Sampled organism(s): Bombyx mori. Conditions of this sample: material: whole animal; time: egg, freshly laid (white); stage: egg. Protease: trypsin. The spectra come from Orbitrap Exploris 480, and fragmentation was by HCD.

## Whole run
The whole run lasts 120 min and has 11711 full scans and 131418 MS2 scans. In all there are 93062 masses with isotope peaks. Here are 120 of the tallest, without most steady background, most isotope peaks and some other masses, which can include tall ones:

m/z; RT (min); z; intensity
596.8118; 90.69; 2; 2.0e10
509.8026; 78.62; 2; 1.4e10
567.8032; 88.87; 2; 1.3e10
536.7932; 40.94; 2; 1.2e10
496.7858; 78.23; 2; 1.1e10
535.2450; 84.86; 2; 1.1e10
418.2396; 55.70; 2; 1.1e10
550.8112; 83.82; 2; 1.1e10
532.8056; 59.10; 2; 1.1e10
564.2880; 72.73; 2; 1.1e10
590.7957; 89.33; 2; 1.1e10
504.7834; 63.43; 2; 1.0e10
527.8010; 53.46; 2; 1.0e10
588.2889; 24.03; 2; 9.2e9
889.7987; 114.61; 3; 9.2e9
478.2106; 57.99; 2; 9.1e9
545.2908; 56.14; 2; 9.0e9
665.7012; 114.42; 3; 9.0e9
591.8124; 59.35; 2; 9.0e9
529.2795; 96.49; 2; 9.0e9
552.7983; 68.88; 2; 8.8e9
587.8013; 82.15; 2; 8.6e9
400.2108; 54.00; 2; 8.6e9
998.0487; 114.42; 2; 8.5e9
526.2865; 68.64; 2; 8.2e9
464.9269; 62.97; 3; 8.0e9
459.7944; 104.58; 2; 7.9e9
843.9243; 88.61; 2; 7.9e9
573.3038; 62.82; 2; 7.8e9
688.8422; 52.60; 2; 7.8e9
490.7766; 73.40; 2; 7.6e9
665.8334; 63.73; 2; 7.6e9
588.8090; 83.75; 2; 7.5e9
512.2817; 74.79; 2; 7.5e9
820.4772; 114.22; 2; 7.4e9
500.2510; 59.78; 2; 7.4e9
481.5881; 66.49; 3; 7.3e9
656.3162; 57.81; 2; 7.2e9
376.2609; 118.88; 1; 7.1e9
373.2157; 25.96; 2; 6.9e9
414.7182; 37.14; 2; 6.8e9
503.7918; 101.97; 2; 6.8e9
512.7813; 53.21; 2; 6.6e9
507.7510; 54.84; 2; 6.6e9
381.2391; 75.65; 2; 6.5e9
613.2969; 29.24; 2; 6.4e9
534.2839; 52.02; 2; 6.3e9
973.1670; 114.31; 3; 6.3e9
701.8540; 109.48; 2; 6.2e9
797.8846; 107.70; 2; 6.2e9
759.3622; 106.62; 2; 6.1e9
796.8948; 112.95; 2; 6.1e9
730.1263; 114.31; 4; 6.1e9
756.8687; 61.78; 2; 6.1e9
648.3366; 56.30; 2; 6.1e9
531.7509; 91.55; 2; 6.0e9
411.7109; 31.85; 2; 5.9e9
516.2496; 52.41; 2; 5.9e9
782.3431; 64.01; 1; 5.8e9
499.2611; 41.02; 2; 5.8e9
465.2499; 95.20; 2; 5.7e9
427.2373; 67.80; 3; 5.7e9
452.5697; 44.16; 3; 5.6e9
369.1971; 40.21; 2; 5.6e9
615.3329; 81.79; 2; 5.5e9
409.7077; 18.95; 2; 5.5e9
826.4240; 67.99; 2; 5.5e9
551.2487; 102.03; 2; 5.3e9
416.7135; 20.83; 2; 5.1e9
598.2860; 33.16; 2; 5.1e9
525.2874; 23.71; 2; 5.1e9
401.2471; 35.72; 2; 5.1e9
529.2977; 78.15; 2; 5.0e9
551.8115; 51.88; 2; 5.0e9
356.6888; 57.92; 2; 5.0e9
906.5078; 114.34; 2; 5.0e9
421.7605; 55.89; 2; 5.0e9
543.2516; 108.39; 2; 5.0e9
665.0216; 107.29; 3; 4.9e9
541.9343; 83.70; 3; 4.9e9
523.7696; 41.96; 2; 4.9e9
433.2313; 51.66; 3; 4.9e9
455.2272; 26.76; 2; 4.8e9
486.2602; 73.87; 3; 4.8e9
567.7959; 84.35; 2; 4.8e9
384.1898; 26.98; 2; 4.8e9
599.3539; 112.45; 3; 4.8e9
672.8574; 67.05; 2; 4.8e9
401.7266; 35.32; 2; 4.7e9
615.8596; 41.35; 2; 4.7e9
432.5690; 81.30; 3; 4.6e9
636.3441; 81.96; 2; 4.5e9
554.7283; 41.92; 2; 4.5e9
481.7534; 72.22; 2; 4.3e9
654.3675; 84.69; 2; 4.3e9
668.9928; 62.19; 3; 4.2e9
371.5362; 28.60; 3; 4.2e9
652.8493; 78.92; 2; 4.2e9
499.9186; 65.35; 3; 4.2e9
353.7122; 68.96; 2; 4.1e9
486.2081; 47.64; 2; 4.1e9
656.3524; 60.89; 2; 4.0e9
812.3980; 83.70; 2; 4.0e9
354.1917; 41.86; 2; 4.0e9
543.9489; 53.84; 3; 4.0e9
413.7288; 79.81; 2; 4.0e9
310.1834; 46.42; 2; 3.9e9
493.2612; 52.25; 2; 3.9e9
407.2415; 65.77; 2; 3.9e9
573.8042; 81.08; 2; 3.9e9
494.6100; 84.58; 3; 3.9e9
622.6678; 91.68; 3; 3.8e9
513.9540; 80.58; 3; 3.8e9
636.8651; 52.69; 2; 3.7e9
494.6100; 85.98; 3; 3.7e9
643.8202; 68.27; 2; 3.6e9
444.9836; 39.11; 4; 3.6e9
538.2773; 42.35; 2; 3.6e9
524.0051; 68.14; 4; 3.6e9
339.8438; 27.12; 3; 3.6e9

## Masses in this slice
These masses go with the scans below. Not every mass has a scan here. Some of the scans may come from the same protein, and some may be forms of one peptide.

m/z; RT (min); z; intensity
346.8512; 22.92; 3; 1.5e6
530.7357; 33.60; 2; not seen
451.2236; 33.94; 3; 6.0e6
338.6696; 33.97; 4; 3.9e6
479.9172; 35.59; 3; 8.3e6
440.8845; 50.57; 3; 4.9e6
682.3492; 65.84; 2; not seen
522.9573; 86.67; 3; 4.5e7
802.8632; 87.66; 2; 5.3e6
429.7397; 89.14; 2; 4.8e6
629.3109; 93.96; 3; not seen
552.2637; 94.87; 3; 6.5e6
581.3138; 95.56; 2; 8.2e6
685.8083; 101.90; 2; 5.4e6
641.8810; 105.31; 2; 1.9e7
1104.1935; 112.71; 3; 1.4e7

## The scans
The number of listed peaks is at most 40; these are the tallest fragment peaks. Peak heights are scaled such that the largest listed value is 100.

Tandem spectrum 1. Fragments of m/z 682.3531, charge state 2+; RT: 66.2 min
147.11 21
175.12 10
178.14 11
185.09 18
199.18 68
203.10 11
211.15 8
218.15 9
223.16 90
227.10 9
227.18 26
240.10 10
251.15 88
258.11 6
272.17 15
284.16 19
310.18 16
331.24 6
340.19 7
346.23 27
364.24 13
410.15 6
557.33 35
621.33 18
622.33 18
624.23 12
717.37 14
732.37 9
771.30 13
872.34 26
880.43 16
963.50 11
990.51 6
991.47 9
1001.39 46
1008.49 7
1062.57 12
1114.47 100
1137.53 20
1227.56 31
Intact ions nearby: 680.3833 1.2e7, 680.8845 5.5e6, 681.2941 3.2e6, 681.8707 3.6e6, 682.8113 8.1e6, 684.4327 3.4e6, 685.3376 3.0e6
Annotated peaks: 199.18 = a2, 557.33 = y5, 227.18 = b2, 147.11 = y1, 1137.53 = y9, 880.43 = y7, 717.37 = y6, 991.47 = y8-NH3, 218.15 = y2, 340.19 = internal-PEI, 1008.49 = y8, 331.24 = y3
Proposed sequence: IIEQYC[+57.0215]PEIAK, 99%
From: SSD domain-containing protein (A0A8R2R8Q2)

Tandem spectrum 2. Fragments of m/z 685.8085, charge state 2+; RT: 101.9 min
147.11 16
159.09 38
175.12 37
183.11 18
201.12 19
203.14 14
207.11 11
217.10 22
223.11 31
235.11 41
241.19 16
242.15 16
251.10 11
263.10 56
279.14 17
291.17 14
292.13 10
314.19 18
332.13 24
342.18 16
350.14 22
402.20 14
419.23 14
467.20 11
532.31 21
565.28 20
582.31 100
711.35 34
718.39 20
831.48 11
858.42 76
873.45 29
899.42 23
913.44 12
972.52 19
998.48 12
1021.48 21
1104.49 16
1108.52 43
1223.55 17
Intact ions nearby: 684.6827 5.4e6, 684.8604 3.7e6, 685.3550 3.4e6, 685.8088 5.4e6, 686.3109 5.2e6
Annotated peaks: 582.31 = y4, 858.42 = y6, 263.10 = b2, 1108.52 = y8, 235.11 = a2, 175.12 = y1, 711.35 = y5, 223.11 = internal-SY-CO, 332.13 = b3-H2O, 350.14 = b3, 1021.48 = y7, 565.28 = y4-NH3, 1223.55 = y9, 251.10 = internal-SY
Proposed sequence: FDSYFEPFYR, 99%
From: SSD domain-containing protein (A0A8R2R8Q2)
Probable second peptide in the scan: M[+15.9949]NC[+57.0215]M[+15.9949]EYAYQLWLQGSK (3+, m/z 685.30): 147.11 = y1, 291.17 = y3, 419.23 = y4, 532.31 = y5, 718.39 = y6, 831.48 = y7

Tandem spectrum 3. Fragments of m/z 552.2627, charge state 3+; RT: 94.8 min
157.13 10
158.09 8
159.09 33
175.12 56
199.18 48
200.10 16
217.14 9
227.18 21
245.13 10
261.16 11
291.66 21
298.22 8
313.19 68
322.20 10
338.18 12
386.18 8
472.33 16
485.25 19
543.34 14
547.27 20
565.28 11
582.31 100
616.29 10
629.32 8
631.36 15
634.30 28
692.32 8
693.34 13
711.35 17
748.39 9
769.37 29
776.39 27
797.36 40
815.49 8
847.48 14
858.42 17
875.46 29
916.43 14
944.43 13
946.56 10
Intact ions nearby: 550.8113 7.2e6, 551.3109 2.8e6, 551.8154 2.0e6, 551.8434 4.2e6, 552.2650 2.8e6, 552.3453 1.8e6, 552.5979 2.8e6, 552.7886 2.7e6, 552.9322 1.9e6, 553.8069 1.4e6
Against scan 2, the neutral mass is about 284.16 Da heavier. Shared peaks include scan 2's y1, y4, y5 and y6. Moved by the same mass: that scan's b2 to 547.27 (b4 here), b3 to 634.30 (b5 here).
Annotated peaks: 582.31 = y4, 175.12 = y1, 797.36 = b6, 769.37 = a6, 634.30 = b5, 291.66 = y4++, 547.27 = b4, 485.25 = y3, 711.35 = y5, 858.42 = y6, 916.43 = a7, 693.34 = y5-H2O, 944.43 = b7, 338.18 = y2, 565.28 = y4-NH3, 245.13 = internal-PF, 616.29 = b5-H2O, 217.14 = internal-PF-CO, 158.09 = y1-NH3
Proposed sequence: QRFDSYFEPFYR, 99%
From: SSD domain-containing protein (A0A8R2R8Q2)

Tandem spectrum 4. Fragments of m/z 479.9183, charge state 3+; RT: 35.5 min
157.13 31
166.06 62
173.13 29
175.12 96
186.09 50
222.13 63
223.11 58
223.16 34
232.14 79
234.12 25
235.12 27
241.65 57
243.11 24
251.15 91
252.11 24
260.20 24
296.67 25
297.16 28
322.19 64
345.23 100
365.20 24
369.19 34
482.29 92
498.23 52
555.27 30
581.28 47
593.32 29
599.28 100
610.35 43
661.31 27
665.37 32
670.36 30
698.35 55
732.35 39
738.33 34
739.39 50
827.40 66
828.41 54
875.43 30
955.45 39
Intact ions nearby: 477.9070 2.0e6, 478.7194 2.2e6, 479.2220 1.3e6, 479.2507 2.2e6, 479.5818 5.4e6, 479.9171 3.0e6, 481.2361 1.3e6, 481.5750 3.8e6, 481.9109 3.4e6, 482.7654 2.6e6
Annotated peaks: 599.28 = b5, 345.23 = y3, 175.12 = y1, 482.29 = y4, 251.15 = internal-HI, 232.14 = y2, 827.40 = b7, 241.65 = y4++, 698.35 = b6, 498.23 = b4, 739.39 = y6, 581.28 = b5-H2O, 610.35 = y5, 955.45 = b8, 369.19 = b3, 223.16 = internal-HI-CO, 670.36 = a6, 593.32 = y5-NH3, 297.16 = y5-NH3++
Proposed sequence: RPDETVEQHIGR at M+1, 99%
From: SSD domain-containing protein (A0A8R2R8Q2)

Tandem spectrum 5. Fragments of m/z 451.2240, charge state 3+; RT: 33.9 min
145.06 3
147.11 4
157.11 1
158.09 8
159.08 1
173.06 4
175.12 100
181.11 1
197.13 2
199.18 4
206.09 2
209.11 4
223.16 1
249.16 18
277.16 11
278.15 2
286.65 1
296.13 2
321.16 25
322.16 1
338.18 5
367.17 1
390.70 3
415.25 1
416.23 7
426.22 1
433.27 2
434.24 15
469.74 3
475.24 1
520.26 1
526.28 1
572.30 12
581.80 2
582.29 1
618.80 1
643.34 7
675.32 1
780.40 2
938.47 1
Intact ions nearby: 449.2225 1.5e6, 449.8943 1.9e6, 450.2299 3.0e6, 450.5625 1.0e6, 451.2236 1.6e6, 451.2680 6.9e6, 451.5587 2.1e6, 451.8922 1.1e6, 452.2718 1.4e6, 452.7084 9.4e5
Annotated peaks: 175.12 = y1, 572.30 = y4, 158.09 = y1-NH3, 643.34 = y5, 173.06 = b2, 209.11 = internal-AH, 390.70 = y6++, 469.74 = y8++, 145.06 = a2, 581.80 = y10-NH3++, 780.40 = y6, 157.11 = y1-H2O, 159.08 = internal-SA, 938.47 = y8, 286.65 = y4++, 181.11 = internal-AH-CO, 526.28 = y9++, 426.22 = y7++, 367.17 = internal-SAHA, 475.24 = y3
Proposed sequence: GDQLSAHAPYHR, 98%
From: SSD domain-containing protein (A0A8R2R8Q2)

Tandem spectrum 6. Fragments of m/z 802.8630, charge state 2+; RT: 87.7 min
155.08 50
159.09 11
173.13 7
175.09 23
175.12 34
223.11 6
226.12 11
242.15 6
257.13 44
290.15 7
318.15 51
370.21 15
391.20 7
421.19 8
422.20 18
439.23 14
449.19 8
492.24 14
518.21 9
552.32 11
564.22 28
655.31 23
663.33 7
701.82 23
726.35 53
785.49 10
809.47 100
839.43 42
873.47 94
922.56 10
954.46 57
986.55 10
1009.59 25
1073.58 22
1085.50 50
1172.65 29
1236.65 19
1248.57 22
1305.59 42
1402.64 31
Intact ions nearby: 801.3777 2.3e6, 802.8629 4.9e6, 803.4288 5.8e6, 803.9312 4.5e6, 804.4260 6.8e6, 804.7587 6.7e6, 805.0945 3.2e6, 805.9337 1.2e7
Annotated peaks: 954.46 = y8, 726.35 = y6, 318.15 = internal-PGY, 1085.50 = y9, 155.08 = internal-PG, 1305.59 = y11, 839.43 = y7, 175.12 = y1, 1402.64 = y12, 564.22 = internal-PGYMD, 701.82 = y12++, 655.31 = y5, 175.09 = a2, 1248.57 = y10, 492.24 = y4, 449.19 = internal-MPGY, 391.20 = y3
Proposed sequence: AMPGYMDIAYTSER, 99%
From: SSD domain-containing protein (A0A8R2R8Q2)
Probable second peptide in the scan: GAQIYSIPIGGM[+15.9949]VQR (2+, m/z 803.43): 257.13 = b3, 370.21 = b4, 663.33 = y6, 873.47 = y8, 986.55 = y9, 1073.58 = y10, 1236.65 = y11

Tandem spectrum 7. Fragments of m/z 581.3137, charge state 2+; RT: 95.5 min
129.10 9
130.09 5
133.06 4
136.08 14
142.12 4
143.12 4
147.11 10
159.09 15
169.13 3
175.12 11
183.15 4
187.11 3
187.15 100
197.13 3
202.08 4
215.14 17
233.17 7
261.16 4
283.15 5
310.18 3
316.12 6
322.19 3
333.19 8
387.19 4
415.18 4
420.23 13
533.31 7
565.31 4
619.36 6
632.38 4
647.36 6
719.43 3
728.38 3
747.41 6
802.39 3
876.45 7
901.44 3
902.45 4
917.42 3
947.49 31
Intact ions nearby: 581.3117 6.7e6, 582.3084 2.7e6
Annotated peaks: 187.15 = a2, 947.49 = y8, 215.14 = b2, 159.09 = W immonium, 420.23 = y3, 147.11 = y1, 129.10 = y1-H2O, 333.19 = y2, 533.31 = y4, 876.45 = y7, 316.12 = internal-AED, 747.41 = y6, 130.09 = y1-NH3, 632.38 = y5, 197.13 = b2-H2O
Proposed sequence: TIAEDVLSWK, 99%
From: Diphosphomevalonate decarboxylase (MPPD_Bm, A5A7A2)

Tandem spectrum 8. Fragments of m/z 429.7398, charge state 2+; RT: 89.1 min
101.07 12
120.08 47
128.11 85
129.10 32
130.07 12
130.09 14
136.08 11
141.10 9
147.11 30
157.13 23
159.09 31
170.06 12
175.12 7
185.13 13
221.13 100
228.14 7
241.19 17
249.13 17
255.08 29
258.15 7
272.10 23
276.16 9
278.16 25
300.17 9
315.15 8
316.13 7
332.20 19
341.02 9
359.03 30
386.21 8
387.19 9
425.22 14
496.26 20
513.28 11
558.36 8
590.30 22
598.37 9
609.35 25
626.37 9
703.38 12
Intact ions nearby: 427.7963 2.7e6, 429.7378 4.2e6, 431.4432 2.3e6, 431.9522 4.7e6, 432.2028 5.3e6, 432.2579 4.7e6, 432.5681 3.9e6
Annotated peaks: 221.13 = a2, 120.08 = F immonium, 129.10 = y1-H2O, 147.11 = y1, 278.16 = y2, 609.35 = y5, 496.26 = y4, 332.20 = internal-FIA, 249.13 = b2, 425.22 = y3, 130.09 = y1-NH3
Proposed sequence: TFIAFMK at M+1, 90%
From: SSD domain-containing protein (A0A8R2R8Q2)

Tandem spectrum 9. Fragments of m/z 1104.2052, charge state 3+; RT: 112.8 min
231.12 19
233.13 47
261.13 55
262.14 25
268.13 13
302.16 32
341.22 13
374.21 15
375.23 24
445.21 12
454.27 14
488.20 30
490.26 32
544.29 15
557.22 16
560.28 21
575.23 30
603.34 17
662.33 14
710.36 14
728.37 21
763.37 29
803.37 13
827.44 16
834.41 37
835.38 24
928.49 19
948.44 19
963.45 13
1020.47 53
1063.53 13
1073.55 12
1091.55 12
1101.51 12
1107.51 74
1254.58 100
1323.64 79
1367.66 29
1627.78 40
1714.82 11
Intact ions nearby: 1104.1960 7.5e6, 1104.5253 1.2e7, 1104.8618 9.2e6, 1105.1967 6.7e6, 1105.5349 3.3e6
Annotated peaks: 1323.64 = y11, 1367.66 = b23-NH3++, 560.28 = y5, 662.33 = y11++, 710.36 = y12-NH3++, 1063.53 = y9, 341.22 = b3, 803.37 = y7
Proposed sequence: LVQPEERPSPQDFSTYLPYFLQDNPSSR, 60%; none of these, 40%
From: SSD domain-containing protein (A0A8R2R8Q2), if the peptide is right
Probable second peptide in the scan: VMALETTVTYPTSSDSPYIFSGEAC[+57.0215]LDLDK (3+, m/z 1104.19): 231.12 = b2, 262.14 = y2, 302.16 = b3, 375.23 = y3, 490.26 = y4, 544.29 = b5, 603.34 = y5, 763.37 = y6, 834.41 = y7, 963.45 = y8, 1020.47 = y9, 1107.51 = y10, 1254.58 = y11, 1627.78 = y14, 1714.82 = y15

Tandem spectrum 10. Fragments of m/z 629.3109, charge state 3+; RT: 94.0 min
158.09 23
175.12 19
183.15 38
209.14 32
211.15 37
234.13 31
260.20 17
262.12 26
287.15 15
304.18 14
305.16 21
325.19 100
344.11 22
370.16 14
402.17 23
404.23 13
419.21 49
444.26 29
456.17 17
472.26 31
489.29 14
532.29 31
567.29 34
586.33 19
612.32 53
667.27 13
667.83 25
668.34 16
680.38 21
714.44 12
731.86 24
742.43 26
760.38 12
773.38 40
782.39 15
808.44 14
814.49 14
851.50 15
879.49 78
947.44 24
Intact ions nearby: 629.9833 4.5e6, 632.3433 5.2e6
Annotated peaks: 567.29 = y5, 947.44 = b8, 158.09 = y1-NH3, 680.38 = y6, 175.12 = y1, 808.44 = y7, 404.23 = y4
Proposed sequence: FC[+57.0215]RPDSLAMQIYAASR, 90%
From: SSD domain-containing protein (A0A8R2R8Q2)

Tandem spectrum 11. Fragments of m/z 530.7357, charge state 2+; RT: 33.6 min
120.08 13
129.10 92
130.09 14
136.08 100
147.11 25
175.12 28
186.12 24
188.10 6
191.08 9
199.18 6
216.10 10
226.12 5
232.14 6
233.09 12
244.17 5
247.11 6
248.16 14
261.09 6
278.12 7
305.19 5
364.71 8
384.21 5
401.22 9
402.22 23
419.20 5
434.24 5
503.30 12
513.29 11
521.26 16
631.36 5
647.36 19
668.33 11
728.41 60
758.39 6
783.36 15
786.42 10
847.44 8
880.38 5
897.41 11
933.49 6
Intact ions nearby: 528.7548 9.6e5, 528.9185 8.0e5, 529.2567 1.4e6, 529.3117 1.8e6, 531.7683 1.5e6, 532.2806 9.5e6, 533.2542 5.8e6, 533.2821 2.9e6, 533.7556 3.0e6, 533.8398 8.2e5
Annotated peaks: 136.08 = Y immonium, 129.10 = y1-H2O, 147.11 = y1, 521.26 = y5, 783.36 = y7, 130.09 = y1-NH3, 248.16 = y2, 120.08 = F immonium, 897.41 = y8, 668.33 = y6, 278.12 = b2, 261.09 = b2-NH3, 880.38 = y8-NH3
Proposed sequence: YNDFSGETK, 99%
From: Diphosphomevalonate decarboxylase (MPPD_Bm, A5A7A2)

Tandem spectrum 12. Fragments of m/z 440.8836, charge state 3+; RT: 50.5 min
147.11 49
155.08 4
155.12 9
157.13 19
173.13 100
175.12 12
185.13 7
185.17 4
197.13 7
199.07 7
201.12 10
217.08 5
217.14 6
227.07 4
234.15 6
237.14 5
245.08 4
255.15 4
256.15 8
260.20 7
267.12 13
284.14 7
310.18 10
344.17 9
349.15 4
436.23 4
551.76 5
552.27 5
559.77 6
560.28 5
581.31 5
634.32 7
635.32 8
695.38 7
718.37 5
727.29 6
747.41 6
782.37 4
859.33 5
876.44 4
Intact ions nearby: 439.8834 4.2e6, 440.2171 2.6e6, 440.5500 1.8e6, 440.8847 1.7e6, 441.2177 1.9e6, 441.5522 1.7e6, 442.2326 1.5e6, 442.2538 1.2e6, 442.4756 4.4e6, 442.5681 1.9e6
Annotated peaks: 173.13 = a2, 147.11 = y1, 201.12 = b2, 199.07 = internal-ES-H2O, 634.32 = y5, 234.15 = y2, 747.41 = y6, 551.76 = y9-H2O++, 217.08 = internal-ES, 876.44 = y7
Proposed sequence: SIEDELDRESK, 99%
From: SSD domain-containing protein (A0A8R2R8Q2)

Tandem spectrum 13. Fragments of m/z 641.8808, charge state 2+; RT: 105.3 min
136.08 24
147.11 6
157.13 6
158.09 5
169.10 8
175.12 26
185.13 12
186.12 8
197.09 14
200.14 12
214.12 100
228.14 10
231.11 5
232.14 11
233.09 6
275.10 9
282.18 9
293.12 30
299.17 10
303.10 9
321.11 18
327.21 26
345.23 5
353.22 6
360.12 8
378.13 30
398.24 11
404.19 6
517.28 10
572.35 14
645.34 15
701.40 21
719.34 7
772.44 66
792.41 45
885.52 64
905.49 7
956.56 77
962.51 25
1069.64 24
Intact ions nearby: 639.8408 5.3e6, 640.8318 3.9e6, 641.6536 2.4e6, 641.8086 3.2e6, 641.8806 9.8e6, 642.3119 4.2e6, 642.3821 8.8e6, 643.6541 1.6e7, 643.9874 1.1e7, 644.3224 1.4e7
Annotated peaks: 214.12 = b2, 956.56 = y9, 772.44 = y7, 885.52 = y8, 327.21 = b3, 175.12 = y1, 1069.64 = y10, 701.40 = y6, 197.09 = b2-NH3, 572.35 = y5, 200.14 = internal-NI-CO, 185.13 = internal-IA, 232.14 = y2, 398.24 = b4, 299.17 = internal-NIA, 228.14 = internal-NI, 186.12 = a2, 157.13 = internal-IA-CO, 345.23 = y3, 158.09 = y1-NH3
Proposed sequence: VNIALAENLLGR, 99%
From: SSD domain-containing protein (A0A8R2R8Q2)

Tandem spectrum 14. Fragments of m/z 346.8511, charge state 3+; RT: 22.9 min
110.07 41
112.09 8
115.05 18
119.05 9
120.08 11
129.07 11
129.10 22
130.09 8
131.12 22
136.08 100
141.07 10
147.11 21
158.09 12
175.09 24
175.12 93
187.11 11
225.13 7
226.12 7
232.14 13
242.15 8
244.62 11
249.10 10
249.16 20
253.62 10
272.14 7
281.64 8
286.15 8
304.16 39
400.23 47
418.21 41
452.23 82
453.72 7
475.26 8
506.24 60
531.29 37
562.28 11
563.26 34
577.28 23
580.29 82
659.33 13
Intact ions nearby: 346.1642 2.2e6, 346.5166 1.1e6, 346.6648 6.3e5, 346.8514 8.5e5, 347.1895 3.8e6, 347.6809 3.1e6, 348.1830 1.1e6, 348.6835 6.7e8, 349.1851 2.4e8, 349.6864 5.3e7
Annotated peaks: 175.12 = y1, 400.23 = y3, 110.07 = H immonium, 659.33 = y5, 158.09 = y1-NH3, 242.15 = b2, 286.15 = y2-NH3, 112.09 = R-NH3 immonium, 225.13 = b2-NH3
Proposed sequence: IQHC[+57.0215]VPQR at M+1, 95%
From: Diphosphomevalonate decarboxylase (MPPD_Bm, A5A7A2)

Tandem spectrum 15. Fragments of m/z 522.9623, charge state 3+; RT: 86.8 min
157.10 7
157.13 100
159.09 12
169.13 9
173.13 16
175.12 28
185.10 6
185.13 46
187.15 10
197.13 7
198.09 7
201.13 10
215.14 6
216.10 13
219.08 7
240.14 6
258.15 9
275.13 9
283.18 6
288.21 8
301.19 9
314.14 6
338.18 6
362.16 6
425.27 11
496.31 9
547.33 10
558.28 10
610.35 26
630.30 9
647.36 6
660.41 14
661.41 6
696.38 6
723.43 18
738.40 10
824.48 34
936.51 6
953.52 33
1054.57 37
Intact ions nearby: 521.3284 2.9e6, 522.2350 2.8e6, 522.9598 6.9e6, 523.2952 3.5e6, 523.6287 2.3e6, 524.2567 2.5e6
Annotated peaks: 157.13 = a2, 185.13 = b2, 1054.57 = y9, 824.48 = y7, 953.52 = y8, 175.12 = y1, 610.35 = y5, 723.43 = y6, 173.13 = internal-SL-CO, 425.27 = y3, 201.13 = internal-SL, 187.15 = internal-LT-CO, 258.15 = internal-GSL, 496.31 = y4, 288.21 = y2, 197.13 = internal-LT-H2O, 240.14 = internal-GSL-H2O, 647.36 = y12-H2O++, 215.14 = internal-LT
Proposed sequence: ALAGSLTETLNAHLR, 99%
From: SSD domain-containing protein (A0A8R2R8Q2)

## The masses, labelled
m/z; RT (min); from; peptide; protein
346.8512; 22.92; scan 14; IQHC[+57.0215]VPQR at M+1; Diphosphomevalonate decarboxylase (A5A7A2)
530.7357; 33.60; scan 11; YNDFSGETK; Diphosphomevalonate decarboxylase (A5A7A2)
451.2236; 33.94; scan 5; GDQLSAHAPYHR; SSD domain-containing protein (A0A8R2R8Q2)
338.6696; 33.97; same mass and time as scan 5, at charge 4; GDQLSAHAPYHR; SSD domain-containing protein (A0A8R2R8Q2)
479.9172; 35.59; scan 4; RPDETVEQHIGR at M+1; SSD domain-containing protein (A0A8R2R8Q2)
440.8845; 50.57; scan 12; SIEDELDRESK; SSD domain-containing protein (A0A8R2R8Q2)
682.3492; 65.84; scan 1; IIEQYC[+57.0215]PEIAK; SSD domain-containing protein (A0A8R2R8Q2)
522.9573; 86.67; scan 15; ALAGSLTETLNAHLR; SSD domain-containing protein (A0A8R2R8Q2)
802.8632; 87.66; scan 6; AMPGYMDIAYTSER; SSD domain-containing protein (A0A8R2R8Q2)
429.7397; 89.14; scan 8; TFIAFMK at M+1; SSD domain-containing protein (A0A8R2R8Q2)
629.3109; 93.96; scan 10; FC[+57.0215]RPDSLAMQIYAASR; SSD domain-containing protein (A0A8R2R8Q2)
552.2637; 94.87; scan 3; QRFDSYFEPFYR; SSD domain-containing protein (A0A8R2R8Q2)
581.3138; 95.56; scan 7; TIAEDVLSWK; Diphosphomevalonate decarboxylase (A5A7A2)
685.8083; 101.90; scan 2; FDSYFEPFYR; SSD domain-containing protein (A0A8R2R8Q2)
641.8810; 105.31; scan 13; VNIALAENLLGR; SSD domain-containing protein (A0A8R2R8Q2)
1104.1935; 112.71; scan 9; LVQPEERPSPQDFSTYLPYFLQDNPSSR (uncertain); SSD domain-containing protein (A0A8R2R8Q2), if the peptide is right

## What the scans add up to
- Scans 1, 2, 3, 4, 5, 6, 8, 10, 12, 13 and 15: 11 peptides of SSD domain-containing protein (A0A8R2R8Q2). These scans cover residues 68-78, 94-105, 427-438, 568-579, 607-613, 619-643, 740-751, 942-957 and 1090-1104 of its 1334 residues. Scan 9 may belong here too.
- Scans 7, 11 and 14: 3 peptides of Diphosphomevalonate decarboxylase (MPPD_Bm, A5A7A2). These scans cover residues 90-99, 219-226 and 281-289 of its 390 residues.